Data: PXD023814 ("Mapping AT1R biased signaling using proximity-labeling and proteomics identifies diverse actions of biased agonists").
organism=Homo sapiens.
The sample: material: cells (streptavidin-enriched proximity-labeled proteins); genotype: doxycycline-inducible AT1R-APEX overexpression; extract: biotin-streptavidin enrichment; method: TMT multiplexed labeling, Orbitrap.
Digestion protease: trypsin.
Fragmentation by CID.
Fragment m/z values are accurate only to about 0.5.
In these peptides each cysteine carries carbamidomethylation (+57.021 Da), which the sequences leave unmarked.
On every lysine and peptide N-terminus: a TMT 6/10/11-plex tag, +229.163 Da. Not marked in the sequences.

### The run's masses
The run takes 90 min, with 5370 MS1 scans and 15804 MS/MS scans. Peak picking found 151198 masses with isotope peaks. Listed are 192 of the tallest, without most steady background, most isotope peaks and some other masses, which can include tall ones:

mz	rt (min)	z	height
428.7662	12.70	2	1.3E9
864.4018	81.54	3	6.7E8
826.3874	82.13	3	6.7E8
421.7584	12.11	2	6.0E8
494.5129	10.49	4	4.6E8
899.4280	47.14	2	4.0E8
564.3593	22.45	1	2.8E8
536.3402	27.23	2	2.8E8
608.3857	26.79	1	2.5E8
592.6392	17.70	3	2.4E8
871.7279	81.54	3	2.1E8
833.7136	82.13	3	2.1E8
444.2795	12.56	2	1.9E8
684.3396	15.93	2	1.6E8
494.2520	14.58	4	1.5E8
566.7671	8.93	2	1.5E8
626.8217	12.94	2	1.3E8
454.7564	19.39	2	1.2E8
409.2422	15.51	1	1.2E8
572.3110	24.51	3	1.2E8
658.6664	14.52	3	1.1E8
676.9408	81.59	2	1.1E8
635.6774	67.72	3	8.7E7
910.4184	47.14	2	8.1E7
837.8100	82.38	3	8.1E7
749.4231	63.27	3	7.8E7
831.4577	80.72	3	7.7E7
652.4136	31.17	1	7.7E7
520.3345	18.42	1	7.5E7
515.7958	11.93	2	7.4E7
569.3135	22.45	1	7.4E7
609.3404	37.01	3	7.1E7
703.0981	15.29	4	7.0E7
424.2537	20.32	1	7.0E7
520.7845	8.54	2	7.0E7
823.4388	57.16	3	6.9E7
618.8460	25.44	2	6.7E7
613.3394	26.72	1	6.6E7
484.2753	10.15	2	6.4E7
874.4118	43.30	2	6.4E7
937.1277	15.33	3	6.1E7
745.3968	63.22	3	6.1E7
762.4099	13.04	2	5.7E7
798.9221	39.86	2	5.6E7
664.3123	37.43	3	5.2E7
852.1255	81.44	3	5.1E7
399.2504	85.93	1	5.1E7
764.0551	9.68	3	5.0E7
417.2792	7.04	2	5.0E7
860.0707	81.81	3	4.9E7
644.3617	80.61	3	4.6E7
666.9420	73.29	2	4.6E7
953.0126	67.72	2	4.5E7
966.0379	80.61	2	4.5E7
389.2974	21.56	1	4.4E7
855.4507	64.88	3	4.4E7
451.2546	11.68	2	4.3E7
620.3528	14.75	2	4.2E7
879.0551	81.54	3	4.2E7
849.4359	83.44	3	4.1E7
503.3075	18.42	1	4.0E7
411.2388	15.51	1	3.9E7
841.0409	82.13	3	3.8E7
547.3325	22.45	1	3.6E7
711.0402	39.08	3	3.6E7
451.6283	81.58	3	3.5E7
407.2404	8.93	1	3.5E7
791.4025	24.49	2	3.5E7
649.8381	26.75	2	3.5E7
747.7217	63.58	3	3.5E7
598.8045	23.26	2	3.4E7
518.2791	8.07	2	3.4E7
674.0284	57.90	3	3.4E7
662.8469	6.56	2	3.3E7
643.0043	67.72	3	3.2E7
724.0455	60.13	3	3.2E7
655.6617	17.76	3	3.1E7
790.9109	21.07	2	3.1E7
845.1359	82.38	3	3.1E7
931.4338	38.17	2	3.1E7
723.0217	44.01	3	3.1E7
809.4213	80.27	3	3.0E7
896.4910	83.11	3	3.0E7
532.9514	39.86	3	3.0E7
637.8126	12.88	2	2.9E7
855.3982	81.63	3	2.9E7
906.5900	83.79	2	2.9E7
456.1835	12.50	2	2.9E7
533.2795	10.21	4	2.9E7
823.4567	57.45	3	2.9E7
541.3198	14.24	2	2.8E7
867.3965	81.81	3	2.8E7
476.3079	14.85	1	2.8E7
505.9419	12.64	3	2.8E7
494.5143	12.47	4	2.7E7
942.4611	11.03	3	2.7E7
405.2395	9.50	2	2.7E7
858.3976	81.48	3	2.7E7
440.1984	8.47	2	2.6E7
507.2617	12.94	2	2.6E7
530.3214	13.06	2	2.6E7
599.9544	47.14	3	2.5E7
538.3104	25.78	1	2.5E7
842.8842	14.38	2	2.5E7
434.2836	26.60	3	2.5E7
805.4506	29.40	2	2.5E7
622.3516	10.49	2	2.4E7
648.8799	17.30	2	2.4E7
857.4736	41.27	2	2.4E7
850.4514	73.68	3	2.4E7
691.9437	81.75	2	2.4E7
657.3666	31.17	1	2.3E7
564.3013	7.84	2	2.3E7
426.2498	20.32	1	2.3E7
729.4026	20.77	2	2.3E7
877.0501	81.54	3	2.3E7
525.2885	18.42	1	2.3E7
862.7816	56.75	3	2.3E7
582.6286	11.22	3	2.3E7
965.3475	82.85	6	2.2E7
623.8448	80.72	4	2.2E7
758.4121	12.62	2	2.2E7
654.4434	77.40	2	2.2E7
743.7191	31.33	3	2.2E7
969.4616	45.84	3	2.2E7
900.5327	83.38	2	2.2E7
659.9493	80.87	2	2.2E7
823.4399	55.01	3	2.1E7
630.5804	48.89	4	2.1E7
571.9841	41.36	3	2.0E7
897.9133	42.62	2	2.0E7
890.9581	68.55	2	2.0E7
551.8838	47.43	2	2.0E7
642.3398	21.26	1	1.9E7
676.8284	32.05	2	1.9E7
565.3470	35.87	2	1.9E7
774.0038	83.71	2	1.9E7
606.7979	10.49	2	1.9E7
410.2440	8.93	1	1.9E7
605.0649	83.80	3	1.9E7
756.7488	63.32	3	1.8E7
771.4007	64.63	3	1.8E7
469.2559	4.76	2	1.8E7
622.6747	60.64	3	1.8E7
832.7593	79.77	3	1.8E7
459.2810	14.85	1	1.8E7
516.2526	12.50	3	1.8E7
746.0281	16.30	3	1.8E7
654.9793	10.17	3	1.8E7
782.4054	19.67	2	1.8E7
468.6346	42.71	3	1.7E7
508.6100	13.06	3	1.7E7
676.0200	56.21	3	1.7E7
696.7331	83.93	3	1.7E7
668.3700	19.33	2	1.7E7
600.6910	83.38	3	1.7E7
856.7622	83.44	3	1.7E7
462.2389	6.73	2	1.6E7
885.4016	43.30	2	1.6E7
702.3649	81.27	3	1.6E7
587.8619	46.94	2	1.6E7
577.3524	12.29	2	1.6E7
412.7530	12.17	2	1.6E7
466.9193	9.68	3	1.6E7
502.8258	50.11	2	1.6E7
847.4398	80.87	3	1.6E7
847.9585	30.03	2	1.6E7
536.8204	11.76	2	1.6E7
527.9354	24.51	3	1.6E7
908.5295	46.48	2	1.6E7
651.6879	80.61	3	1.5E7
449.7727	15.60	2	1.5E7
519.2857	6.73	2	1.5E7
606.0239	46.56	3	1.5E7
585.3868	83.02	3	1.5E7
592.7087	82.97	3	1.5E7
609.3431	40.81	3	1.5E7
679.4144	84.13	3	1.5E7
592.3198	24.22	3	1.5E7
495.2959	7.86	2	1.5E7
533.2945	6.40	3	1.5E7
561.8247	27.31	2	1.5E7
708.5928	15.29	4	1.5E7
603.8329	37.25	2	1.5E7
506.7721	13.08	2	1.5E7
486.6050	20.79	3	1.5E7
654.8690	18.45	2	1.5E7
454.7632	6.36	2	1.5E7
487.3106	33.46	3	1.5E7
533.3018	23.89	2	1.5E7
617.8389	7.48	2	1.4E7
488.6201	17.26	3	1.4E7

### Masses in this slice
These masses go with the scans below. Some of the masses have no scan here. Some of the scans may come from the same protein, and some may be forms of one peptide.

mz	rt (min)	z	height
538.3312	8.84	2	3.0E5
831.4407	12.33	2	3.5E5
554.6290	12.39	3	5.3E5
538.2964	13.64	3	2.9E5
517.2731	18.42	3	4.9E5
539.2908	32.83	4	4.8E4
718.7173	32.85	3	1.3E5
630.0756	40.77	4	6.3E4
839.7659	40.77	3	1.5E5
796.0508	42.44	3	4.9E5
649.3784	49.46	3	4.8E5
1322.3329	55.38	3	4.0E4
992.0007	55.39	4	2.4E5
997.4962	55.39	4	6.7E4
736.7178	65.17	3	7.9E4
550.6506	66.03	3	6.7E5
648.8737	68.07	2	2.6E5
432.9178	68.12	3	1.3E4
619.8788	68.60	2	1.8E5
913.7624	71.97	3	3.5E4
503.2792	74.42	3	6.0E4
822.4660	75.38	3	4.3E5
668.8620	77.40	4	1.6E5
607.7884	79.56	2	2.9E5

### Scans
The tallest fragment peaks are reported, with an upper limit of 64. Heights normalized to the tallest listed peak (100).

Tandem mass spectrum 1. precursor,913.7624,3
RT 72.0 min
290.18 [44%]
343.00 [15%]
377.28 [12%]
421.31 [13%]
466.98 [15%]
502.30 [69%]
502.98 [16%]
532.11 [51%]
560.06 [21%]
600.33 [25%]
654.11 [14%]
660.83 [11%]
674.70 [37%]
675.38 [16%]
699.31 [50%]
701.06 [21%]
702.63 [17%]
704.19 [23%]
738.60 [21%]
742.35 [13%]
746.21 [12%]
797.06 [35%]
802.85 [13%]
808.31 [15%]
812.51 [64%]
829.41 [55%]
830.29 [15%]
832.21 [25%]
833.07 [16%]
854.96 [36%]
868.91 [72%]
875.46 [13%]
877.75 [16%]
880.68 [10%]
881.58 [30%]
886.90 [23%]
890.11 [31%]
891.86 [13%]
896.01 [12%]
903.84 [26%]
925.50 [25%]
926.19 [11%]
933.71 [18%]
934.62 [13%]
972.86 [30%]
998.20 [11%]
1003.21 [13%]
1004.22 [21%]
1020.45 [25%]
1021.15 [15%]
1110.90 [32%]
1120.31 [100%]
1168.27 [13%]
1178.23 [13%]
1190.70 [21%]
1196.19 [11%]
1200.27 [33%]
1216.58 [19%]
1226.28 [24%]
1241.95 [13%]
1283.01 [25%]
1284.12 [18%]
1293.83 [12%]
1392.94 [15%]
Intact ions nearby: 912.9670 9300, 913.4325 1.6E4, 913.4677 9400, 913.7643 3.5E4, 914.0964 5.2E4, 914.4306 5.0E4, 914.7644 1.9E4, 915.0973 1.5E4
Call: not identified

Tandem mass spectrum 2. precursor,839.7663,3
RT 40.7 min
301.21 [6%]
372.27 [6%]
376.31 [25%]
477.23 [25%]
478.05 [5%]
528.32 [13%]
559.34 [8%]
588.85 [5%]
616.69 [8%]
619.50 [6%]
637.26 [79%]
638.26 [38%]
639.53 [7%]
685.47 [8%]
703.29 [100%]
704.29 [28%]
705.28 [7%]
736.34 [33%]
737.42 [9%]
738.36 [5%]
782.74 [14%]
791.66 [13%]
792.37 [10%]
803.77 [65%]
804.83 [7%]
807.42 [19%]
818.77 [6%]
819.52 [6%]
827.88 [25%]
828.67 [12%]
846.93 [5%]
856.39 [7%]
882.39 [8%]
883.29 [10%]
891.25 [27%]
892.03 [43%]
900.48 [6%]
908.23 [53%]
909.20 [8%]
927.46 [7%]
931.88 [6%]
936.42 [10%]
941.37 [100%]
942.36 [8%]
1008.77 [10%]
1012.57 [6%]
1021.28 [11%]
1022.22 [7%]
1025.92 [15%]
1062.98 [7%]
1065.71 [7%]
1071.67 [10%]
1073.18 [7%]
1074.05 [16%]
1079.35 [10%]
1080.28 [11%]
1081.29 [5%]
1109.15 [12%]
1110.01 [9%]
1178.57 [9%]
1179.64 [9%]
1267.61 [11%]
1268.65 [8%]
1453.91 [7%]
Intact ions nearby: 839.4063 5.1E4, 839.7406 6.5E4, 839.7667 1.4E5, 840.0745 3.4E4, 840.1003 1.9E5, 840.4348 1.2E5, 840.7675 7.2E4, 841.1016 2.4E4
Call: SLEGSPPPCLGQEEAVCTK
Conf.: 0.99
Other possibilities: none close
Source protein: A-kinase anchor protein 12 (AKAP12, Q02952)
Assignments: 376.31 y1 | 477.23 y2 | 478.05 y2 M+1 | 559.34 b3 | 616.69 y9-18^2 | 637.26 y3 | 638.26 y3 M+1 | 703.29 b5 | 704.29 b5 M+1 | 736.34 y4 | 737.42 y4 M+1 | 791.66 b13^2 | 807.42 y5 | 846.93 b14-18^2 | 856.39 b14^2 | 882.39 b15-18^2 | 891.25 b15^2 | 908.23 y14^2 | 931.88 b16-18^2 | 936.42 y6 | 941.37 b16^2 | 1021.28 b17^2 | 1071.67 b18^2 | 1267.61 b10 | 1268.65 b10 M+1

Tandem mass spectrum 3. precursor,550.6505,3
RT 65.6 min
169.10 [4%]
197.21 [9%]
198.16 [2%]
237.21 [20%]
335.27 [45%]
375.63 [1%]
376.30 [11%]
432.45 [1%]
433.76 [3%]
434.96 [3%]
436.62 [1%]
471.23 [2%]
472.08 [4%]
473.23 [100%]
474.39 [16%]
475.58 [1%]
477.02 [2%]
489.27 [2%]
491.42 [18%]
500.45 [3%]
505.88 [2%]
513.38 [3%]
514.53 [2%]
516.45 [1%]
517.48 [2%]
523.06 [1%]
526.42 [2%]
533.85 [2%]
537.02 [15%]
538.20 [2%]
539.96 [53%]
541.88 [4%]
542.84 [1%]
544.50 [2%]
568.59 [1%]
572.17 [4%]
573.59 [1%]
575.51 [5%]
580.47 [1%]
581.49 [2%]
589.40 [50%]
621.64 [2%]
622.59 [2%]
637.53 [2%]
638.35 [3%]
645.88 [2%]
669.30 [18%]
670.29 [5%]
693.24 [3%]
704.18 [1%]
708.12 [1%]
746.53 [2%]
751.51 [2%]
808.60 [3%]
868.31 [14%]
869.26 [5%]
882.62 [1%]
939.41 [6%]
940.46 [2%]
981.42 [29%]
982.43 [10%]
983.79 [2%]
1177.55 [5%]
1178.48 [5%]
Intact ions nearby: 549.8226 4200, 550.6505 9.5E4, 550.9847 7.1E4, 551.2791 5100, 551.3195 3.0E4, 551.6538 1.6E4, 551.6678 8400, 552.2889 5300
Call: EIDEHAGPVPK
Conf.: 0.50
Other possibilities: EIDEHAPGVPK [0.20]
Assignments (best match): 237.21 y2^2 | 335.27 y4^2 | 376.30 y1 | 472.08 b2 | 473.23 y2 | 474.39 y2 M+1 | 491.42 b7^2 | 539.96 b8^2 | 572.17 y3 | 589.40 b9^2 | 669.30 y4 | 670.29 y4 M+1 | 981.42 b7 | 982.43 b7 M+1 | 1177.55 b9

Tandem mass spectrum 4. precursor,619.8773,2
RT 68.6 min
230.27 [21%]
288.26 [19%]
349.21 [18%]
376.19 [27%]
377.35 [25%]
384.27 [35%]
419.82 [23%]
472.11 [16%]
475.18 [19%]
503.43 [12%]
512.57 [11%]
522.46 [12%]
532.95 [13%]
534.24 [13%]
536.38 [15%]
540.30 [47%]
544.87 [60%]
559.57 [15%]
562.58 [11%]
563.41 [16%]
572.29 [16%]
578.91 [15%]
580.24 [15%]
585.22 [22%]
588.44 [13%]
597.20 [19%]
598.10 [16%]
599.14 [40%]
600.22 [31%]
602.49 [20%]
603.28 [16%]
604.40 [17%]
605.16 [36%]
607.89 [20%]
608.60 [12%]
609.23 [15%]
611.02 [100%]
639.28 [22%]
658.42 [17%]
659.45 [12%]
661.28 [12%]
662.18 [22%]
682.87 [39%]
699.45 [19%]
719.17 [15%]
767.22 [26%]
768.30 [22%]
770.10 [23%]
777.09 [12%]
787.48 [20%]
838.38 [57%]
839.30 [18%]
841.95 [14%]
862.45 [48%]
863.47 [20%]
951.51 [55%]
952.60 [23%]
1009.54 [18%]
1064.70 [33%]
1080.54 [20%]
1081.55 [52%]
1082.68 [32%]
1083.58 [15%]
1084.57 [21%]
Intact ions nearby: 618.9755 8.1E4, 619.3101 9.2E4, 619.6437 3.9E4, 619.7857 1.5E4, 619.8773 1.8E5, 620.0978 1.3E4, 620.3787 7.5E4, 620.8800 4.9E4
Call: FYVQALLR
Conf.: 0.99
Other possibilities: none close
Source protein: Kelch-like ECH-associated protein 1 (KEAP1, Q14145)
Assignments: 288.26 y2 | 349.21 a1 | 472.11 y4 | 540.30 b2 | 611.02 parent-18^2 | 639.28 b3 | 699.45 y6 | 767.22 b4 | 838.38 b5 | 839.30 b5 M+1 | 862.45 y7 | 863.47 y7 M+1 | 951.51 b6 | 952.60 b6 M+1 | 1064.70 b7

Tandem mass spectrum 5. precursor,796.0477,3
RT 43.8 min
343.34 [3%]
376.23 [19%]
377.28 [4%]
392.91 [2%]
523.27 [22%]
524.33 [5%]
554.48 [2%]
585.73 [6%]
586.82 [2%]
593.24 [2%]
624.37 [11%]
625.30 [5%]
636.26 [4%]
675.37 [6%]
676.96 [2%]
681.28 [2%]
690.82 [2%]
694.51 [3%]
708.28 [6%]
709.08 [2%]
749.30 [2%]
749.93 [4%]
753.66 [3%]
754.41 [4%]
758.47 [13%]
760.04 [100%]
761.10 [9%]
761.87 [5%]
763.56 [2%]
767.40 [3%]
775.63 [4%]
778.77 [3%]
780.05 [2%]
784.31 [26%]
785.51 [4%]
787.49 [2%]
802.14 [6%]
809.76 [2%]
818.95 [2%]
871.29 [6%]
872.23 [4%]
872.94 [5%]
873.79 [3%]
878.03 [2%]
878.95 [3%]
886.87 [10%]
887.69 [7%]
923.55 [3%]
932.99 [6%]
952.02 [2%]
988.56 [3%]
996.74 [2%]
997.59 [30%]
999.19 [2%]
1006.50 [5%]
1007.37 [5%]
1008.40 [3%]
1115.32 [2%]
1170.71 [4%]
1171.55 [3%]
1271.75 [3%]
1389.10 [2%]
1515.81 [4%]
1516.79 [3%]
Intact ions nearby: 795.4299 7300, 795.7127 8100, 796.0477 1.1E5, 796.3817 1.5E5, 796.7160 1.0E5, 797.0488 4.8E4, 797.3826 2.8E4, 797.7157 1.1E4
Call: ISYDSPDYTDESCTFK
Conf.: 0.99
Other possibilities: none close
Source protein: Interferon alpha/beta receptor 2 (IFNAR2, P48551)
Assignments: 376.23 y1 | 377.28 y1 M+1 | 523.27 y2 | 524.33 y2 M+1 | 585.73 b8^2 | 593.24 b3 | 624.37 y3 | 625.30 y3 M+1 | 636.26 b9^2 | 681.28 y9-18^2 | 708.28 b4 | 749.30 b11-18^2 | 758.47 b11^2 | 784.31 y4 | 785.51 y4 M+1 | 871.29 y5 | 872.23 y5 M+1 | 1007.37 b7 | 1008.40 b7 M+1

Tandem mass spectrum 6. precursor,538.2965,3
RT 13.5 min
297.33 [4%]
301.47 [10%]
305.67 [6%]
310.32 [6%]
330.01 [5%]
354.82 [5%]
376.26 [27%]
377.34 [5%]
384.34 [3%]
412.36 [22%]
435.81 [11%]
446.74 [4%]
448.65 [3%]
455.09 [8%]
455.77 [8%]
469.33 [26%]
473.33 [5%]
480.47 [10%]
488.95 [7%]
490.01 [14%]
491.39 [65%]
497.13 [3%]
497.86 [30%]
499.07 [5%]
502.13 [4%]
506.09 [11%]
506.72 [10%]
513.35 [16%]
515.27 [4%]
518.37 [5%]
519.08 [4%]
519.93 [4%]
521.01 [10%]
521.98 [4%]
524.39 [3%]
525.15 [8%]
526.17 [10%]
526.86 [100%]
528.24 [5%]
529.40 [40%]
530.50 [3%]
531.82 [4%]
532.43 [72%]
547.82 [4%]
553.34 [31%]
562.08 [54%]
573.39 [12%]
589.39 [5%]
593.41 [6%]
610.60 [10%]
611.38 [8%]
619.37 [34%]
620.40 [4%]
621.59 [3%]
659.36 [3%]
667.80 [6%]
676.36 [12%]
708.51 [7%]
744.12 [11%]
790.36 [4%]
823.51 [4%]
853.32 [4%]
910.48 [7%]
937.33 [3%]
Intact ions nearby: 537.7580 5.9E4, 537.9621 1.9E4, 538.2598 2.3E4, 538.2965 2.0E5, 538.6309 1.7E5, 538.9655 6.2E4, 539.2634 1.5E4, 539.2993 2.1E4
Call: HLLDDNGQDK
Conf.: 0.99
Other possibilities: none close
Source protein: Calpastatin (CAST, P20810)
Assignments: 376.26 y1 | 377.34 y1 M+1 | 412.36 b5^2 | 469.33 b6^2 | 473.33 y2-18 | 480.47 b2 | 491.39 y2 | 497.86 b7^2 | 532.43 parent-18^3 | 562.08 b8^2 | 593.41 b3 | 619.37 y3 | 620.40 y3 M+1 | 659.36 y4-17 | 676.36 y4 | 708.51 b4 | 790.36 y5 | 823.51 b5

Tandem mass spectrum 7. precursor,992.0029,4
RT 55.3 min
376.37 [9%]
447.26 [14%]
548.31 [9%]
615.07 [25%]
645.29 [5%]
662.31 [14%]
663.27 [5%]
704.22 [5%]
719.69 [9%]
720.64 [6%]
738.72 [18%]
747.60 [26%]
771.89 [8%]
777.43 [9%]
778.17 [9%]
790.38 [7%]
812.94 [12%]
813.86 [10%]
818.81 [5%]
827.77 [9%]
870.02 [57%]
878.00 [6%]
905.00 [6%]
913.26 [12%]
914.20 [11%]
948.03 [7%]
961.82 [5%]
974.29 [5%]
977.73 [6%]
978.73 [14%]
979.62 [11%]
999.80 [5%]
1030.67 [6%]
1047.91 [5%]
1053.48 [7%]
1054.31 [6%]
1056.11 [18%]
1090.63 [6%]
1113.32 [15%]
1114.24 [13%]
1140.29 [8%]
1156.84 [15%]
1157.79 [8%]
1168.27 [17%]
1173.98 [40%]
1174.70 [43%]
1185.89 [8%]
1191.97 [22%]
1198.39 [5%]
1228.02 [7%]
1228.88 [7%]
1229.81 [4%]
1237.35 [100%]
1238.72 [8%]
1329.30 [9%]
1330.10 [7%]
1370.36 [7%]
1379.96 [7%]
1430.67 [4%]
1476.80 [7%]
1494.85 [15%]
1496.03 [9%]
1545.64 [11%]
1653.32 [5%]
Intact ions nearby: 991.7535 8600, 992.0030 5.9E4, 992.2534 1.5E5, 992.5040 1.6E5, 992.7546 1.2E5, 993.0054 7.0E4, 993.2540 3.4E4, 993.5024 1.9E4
Call: KPADDQDPIDALSGDLDSCPSTTETSQNTAK
Conf.: 0.99
Other possibilities: none close
Source protein: Calpastatin (CAST, P20810)
Assignments: 376.37 y1 | 447.26 y2 | 548.31 y3 | 615.07 b7^2 | 645.29 y4-17 | 662.31 y4 | 747.60 y12^2 | 777.43 b10^2 | 790.38 y5 | 812.94 b11^2 | 913.26 b13^2 | 978.73 y7 | 979.62 y7 M+1 | 1090.63 y8-17 | 1113.32 b17^2 | 1156.84 b18^2 | 1476.80 y12-17

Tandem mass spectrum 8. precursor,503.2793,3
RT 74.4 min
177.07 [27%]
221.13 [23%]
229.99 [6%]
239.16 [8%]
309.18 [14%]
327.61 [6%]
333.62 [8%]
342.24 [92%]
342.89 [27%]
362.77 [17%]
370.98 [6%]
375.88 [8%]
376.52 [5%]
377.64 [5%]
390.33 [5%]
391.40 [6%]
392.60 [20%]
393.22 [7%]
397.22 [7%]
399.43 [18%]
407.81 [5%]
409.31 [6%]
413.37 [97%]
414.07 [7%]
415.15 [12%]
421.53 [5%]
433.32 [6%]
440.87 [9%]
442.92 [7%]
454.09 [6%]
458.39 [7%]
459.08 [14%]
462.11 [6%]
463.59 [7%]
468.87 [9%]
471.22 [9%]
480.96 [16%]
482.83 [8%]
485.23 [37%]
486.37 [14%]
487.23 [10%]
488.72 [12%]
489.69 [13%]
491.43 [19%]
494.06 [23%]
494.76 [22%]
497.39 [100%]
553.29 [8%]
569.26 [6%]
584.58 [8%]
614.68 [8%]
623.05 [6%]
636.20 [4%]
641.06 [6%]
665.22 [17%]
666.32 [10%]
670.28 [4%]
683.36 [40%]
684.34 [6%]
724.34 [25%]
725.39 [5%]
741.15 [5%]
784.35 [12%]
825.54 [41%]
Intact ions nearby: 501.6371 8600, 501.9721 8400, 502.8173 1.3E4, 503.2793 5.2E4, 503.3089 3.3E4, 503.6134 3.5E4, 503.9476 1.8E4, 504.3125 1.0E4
Call: FTFVTPTFYR
Conf.: 0.90
Other possibilities: none close
Source protein: Plexin-A1 (PLXNA1, Q9UIW2)
Assignments: 342.24 y5^2 | 392.60 y6^2 | 413.37 b5^2 | 485.23 y3 | 486.37 y3 M+1 | 497.39 parent-18^3 | 569.26 y4-17 | 683.36 y5 | 684.34 y5 M+1 | 724.34 b4 | 725.39 b4 M+1 | 784.35 y6 | 825.54 b5

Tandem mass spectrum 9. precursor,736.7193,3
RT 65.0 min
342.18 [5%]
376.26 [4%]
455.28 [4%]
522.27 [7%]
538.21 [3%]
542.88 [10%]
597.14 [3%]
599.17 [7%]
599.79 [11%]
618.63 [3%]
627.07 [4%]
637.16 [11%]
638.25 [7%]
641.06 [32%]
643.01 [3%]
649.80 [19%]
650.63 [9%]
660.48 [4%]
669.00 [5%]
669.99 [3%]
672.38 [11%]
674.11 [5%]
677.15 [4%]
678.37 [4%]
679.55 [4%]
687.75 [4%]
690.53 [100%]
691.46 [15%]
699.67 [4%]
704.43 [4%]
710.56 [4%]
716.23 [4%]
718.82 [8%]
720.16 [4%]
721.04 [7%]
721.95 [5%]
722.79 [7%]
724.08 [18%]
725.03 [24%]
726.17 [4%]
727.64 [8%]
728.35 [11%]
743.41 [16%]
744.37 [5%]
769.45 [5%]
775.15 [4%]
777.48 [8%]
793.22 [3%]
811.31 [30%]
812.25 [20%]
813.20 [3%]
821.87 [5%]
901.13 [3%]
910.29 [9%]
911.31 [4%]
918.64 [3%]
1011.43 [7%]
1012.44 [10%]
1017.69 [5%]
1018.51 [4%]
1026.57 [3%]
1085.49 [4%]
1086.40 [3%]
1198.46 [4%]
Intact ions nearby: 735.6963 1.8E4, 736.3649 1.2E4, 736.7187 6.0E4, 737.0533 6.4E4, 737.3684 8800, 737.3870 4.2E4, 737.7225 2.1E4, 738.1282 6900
Call: IDTIAPDEITVSSDFEAR
Conf.: 0.99
Other possibilities: none close
Source protein: Ephrin type-A receptor 2 (EPHA2, P29317)
Assignments: 522.27 y4 | 542.88 b8^2 | 599.79 b9^2 | 637.16 y5 | 641.06 b10-18^2 | 649.80 b10^2 | 672.38 b4 | 690.53 b11-18^2 | 743.41 b5 | 744.37 b5 M+1 | 811.31 y7 | 812.25 y7 M+1 | 910.29 y8 | 911.31 y8 M+1 | 1011.43 y9

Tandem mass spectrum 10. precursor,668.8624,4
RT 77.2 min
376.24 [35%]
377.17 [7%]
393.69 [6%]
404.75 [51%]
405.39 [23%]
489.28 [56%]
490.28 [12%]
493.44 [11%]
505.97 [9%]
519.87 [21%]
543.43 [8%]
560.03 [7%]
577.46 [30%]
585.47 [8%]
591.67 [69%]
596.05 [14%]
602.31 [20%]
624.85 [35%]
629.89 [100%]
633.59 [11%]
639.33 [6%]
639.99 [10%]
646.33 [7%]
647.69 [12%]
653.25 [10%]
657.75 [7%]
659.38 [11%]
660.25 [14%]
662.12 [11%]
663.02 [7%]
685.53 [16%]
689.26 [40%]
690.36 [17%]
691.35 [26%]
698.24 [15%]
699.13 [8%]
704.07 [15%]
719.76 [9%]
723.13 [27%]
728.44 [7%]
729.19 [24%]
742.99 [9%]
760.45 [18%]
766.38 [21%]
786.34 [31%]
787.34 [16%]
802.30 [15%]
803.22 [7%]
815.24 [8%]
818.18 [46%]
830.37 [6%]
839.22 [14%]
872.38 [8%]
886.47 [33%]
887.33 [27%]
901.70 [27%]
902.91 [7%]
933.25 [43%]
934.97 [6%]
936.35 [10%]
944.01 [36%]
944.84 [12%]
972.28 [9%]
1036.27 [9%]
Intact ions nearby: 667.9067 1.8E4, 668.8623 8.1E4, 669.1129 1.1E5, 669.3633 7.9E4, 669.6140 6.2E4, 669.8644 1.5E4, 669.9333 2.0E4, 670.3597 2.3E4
Call: DTQDIVHDLESPGIDPSIIK with a sodium ion in place of a proton (+21.982 Da) (unlocalised)
Conf.: 0.90
Other possibilities: none close
Source protein: Microtubule-actin cross-linking factor 1, isoforms 1/2/3/4/5 (MACF1, Q9UPN3)
Assignments: 376.24 y1 | 377.17 y1 M+1 | 393.69 y5^2 | 489.28 y2 | 490.28 y2 M+1 | 519.87 b7^2 | 577.46 b8^2 | 591.67 y14^3 | 596.05 y9^2 | 602.31 y3 | 639.33 y10^2 | 689.26 b4 or y4 | 698.24 b10^2 | 704.07 y11^2 | 760.45 y12^2 | 786.34 y5 | 787.34 y5 M+1 | 802.30 b5 | 803.22 b5 M+1 | 818.18 y13^2 | 886.47 y14^2 | 934.97 b15-18^2 | 936.35 y15^2 | 944.01 b15^2 | 1036.27 b17^2 or y7

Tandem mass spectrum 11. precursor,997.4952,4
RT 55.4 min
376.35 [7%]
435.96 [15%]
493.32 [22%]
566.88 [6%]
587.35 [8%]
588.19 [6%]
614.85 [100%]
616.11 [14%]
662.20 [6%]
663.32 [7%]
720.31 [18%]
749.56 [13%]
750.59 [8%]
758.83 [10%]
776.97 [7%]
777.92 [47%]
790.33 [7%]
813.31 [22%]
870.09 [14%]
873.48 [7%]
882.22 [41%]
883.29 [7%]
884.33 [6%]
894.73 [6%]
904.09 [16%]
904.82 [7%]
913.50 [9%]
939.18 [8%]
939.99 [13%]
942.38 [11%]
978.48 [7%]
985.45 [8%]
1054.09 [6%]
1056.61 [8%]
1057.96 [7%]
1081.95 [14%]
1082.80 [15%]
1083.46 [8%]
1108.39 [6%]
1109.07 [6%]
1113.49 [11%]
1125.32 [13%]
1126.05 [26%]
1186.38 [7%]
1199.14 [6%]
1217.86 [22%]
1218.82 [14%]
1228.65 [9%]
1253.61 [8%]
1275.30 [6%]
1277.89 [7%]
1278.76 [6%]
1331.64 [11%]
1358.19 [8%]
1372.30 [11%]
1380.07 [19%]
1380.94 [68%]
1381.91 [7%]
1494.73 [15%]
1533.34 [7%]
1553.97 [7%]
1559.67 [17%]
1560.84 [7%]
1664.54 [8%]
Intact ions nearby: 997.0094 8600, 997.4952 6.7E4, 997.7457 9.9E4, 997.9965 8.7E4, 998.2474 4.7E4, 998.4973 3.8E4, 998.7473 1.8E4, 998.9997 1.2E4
Relative to scan 7, this peptide measures about 21.97 Da heavier. The peaks in common include that scan's b7^2, b11^2, y1, y5 and y7.
Call: KPADDQDPIDALSGDLDSCPSTTETSQNTAK with a sodium ion in place of a proton (+21.982 Da); the site is not settled
Conf.: 0.90
Other possibilities: none close
Source protein: Calpastatin (CAST, P20810)
Assignments: 376.35 y1 | 435.96 b4^2 | 493.32 b5^2 | 587.35 b1 | 614.85 b7^2 | 616.11 y9^2 | 663.32 b8^2 | 720.31 b9^2 | 790.33 y5 | 813.31 b11^2 | 882.22 y14^2 | 939.18 y15^2 | 978.48 y7 | 985.45 b5 | 1081.95 y18^2 | 1113.49 b6 or b17^2 | 1125.32 y19^2 | 1217.86 y21^2 | 1228.65 b7 | 1275.30 y22^2 | 1331.64 y10 or y23^2 | 1380.07 y24^2 | 1553.97 b10 | 1559.67 y27^2

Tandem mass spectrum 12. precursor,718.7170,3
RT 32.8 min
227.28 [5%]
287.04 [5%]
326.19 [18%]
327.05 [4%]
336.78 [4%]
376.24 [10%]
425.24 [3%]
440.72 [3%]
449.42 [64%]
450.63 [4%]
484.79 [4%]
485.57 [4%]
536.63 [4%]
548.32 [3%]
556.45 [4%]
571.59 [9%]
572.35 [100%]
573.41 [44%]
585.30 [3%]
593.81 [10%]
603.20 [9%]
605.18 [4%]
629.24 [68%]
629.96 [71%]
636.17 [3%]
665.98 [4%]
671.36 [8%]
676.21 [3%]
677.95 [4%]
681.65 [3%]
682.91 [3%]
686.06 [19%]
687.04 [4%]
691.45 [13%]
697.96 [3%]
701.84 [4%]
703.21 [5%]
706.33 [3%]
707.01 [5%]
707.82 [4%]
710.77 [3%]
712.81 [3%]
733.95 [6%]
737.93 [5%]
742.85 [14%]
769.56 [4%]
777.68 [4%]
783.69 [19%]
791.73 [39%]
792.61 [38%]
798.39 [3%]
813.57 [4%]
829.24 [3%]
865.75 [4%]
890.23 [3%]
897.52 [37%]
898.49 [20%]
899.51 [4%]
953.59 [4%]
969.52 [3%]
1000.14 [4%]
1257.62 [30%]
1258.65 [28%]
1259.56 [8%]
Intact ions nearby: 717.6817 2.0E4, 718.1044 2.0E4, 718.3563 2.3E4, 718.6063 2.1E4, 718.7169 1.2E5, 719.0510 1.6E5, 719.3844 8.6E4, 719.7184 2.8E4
Call: CVNPENENAPEVPVK
Conf.: 0.99
Other possibilities: none close
Source protein: Plexin-A1 (PLXNA1, Q9UIW2)
Assignments: 376.24 y1 | 449.42 y6^2 | 484.79 y7^2 | 572.35 y3 | 573.41 y3 M+1 | 593.81 b8^2 | 603.20 b3 | 629.24 b9^2 | 671.36 y4 | 677.95 b10^2 | 791.73 b12^2 | 829.24 b5 | 897.52 y6 | 898.49 y6 M+1 | 1257.62 b9 | 1258.65 b9 M+1

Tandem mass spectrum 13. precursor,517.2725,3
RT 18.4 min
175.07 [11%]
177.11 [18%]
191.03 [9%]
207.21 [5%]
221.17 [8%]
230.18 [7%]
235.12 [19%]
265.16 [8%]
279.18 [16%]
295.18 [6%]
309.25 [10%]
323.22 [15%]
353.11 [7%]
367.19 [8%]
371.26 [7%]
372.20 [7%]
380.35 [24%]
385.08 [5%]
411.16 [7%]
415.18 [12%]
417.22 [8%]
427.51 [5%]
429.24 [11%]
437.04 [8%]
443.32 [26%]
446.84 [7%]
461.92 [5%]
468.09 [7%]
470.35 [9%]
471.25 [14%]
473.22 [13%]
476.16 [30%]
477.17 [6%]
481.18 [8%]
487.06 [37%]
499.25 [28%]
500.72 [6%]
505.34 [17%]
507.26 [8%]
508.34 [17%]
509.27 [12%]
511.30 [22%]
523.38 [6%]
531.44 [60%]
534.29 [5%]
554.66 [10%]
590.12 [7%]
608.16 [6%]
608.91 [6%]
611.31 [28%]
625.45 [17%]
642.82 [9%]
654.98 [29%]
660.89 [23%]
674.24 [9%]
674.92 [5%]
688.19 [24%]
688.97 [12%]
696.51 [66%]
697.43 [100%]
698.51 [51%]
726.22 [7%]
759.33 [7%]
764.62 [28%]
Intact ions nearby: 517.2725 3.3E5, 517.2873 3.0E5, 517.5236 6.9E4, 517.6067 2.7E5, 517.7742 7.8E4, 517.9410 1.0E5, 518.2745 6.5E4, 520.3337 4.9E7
Call: AAAPAPVSEAVCR and a sodium ion in place of a proton (+21.982 Da), position not fixed by the fragments
Conf.: 0.40
Other possibilities: none close
Source protein: Calpastatin (CAST, P20810), if the peptide is right
Assignments: 175.07 y1 | 417.22 y3-17 | 443.32 b3 | 470.35 y8^2 | 505.34 y4 | 554.66 y10^2 | 611.31 b5 | 625.45 y12^2

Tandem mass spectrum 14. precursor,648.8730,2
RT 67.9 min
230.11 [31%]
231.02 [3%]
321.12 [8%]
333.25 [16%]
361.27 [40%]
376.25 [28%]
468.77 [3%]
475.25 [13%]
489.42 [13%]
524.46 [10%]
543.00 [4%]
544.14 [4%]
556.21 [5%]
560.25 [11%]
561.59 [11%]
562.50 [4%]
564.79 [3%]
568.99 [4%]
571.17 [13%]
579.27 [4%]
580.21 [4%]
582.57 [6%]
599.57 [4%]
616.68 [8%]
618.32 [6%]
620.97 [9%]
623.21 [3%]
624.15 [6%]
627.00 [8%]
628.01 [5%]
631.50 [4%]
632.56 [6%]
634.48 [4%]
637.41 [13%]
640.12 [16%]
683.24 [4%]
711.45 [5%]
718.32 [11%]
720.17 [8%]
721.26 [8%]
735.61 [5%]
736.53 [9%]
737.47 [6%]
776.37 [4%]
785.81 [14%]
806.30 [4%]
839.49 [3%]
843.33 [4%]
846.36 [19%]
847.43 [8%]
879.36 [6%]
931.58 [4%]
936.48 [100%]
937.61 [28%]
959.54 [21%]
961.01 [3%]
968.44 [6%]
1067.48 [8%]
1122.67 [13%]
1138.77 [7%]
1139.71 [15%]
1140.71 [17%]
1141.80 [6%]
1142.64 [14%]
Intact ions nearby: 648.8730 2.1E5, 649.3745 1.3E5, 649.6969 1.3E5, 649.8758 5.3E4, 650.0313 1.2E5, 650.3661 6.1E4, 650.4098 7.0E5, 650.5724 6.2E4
Call: MPLFQIYR
Conf.: 0.99
Other possibilities: none close
Source protein: Protein DOP1B (DOP1B, Q9Y3R5)
Assignments: 321.12 y2-17 | 333.25 a1 | 361.27 b1 | 468.77 y7^2 | 571.17 b3 | 579.27 y4 | 640.12 parent-18^2 | 718.32 b4 | 839.49 y6 | 846.36 b5 | 847.43 b5 M+1 | 931.58 a6 | 936.48 y7 | 937.61 y7 M+1 | 959.54 b6 | 1122.67 b7

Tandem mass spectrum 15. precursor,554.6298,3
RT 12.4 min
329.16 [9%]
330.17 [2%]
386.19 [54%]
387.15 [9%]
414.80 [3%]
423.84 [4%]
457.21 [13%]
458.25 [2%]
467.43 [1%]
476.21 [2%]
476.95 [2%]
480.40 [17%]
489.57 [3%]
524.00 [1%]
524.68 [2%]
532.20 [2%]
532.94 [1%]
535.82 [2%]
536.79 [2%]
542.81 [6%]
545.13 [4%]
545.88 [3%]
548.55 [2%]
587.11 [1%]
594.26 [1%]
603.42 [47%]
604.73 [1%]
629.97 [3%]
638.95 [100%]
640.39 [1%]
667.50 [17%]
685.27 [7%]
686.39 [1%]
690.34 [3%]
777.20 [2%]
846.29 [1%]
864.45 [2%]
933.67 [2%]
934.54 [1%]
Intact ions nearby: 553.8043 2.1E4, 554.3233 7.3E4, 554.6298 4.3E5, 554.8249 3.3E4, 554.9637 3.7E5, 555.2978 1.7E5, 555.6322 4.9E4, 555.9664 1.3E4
Call: SSQSASSLEVAGPGR
Conf.: 0.99
Other possibilities: none close
Source protein: Breast cancer anti-estrogen resistance protein 1 (BCAR1, P56945)
Assignments: 329.16 y3 | 386.19 y4 | 387.15 y4 M+1 | 423.84 b7-18^2 | 457.21 y5 | 458.25 y5 M+1 | 480.40 b8-18^2 | 603.42 b10^2 | 638.95 b11^2 | 667.50 b12^2 | 685.27 y7 | 686.39 y7 M+1 | 690.34 b5

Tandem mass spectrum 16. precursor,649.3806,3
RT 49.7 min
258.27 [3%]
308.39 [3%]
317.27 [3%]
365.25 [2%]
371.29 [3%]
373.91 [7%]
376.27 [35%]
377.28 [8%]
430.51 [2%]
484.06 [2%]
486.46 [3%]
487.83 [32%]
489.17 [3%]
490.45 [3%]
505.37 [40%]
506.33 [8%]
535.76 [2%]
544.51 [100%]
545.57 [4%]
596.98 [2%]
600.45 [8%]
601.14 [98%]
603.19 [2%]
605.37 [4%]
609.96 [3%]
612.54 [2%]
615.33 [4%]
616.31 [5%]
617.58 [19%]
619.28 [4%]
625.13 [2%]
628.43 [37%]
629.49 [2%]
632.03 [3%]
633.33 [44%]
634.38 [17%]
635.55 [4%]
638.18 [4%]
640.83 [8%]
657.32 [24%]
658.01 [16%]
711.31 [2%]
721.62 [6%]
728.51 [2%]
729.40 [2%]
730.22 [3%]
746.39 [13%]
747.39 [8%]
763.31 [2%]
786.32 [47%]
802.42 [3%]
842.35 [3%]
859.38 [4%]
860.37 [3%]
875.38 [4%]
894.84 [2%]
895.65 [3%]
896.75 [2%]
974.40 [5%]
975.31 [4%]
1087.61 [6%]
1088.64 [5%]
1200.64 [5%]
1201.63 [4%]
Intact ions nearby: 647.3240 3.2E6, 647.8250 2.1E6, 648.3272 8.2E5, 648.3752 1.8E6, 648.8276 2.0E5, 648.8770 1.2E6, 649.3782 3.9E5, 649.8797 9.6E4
Call: QTTGEEVLLIQEK
Conf.: 0.99
Other possibilities: none close
Source protein: Microtubule-actin cross-linking factor 1, isoforms 1/2/3/4/5 (MACF1, Q9UPN3)
Assignments: 376.27 y1 | 377.28 y1 M+1 | 487.83 b7^2 | 505.37 y2 | 506.33 y2 M+1 | 544.51 b8^2 | 601.14 y8^2 or b9^2 | 615.33 y3-18 | 616.31 y3-17 | 617.58 b4 | 633.33 y3 | 634.38 y3 M+1 | 657.32 b10^2 | 746.39 y4 or b5 | 786.32 b12^2 | 859.38 y5 | 860.37 y5 M+1 | 875.38 b6 | 974.40 b7 | 1087.61 b8 | 1088.64 b8 M+1

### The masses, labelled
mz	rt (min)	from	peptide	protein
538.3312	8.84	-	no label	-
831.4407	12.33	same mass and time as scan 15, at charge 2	SSQSASSLEVAGPGR	BCAR1
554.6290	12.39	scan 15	SSQSASSLEVAGPGR	BCAR1
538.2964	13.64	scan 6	HLLDDNGQDK	CAST
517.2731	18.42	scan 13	AAAPAPVSEAVCR + a sodium ion in place of a proton (+21.982 Da) (site open) (only a guess)	CAST, if the peptide is right
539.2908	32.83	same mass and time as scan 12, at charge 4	CVNPENENAPEVPVK	PLXNA1
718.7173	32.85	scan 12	CVNPENENAPEVPVK	PLXNA1
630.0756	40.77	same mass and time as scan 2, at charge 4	SLEGSPPPCLGQEEAVCTK	AKAP12
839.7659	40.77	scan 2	SLEGSPPPCLGQEEAVCTK	AKAP12
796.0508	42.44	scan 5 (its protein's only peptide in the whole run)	ISYDSPDYTDESCTFK	IFNAR2 (rests on one peptide)
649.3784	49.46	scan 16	QTTGEEVLLIQEK	MACF1
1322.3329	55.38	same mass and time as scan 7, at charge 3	KPADDQDPIDALSGDLDSCPSTTETSQNTAK	CAST
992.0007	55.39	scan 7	KPADDQDPIDALSGDLDSCPSTTETSQNTAK	CAST
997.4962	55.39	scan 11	KPADDQDPIDALSGDLDSCPSTTETSQNTAK and a sodium ion in place of a proton (+21.982 Da), position not fixed by the fragments	CAST
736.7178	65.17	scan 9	IDTIAPDEITVSSDFEAR	EPHA2
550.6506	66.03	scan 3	EIDEHAGPVPK (uncertain)	-
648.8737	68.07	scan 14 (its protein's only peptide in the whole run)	MPLFQIYR	DOP1B (rests on one peptide)
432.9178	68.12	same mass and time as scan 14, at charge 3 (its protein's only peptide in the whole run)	MPLFQIYR	DOP1B (rests on one peptide)
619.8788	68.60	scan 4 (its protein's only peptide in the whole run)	FYVQALLR	KEAP1 (rests on one peptide)
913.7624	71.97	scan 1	no label	-
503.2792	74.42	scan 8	FTFVTPTFYR	PLXNA1
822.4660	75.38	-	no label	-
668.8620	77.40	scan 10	DTQDIVHDLESPGIDPSIIK with a sodium ion in place of a proton (+21.982 Da); the site is not settled	MACF1
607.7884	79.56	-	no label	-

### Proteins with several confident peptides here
- Scans 6, 7 and 11: 2 peptides of Calpastatin (CAST, P20810). These scans cover residues 620-629 and 643-673 of its 708 residues. Scan 13 may belong here too.
- Scans 8 and 12: 2 peptides of Plexin-A1 (PLXNA1, Q9UIW2). These scans cover residues 956-965 and 1507-1521 of its 1896 residues.
- Scans 10 and 16: 2 peptides of Microtubule-actin cross-linking factor 1, isoforms 1/2/3/4/5 (MACF1, Q9UPN3). These scans cover residues 5523-5535 and 6022-6041 of its 7388 residues.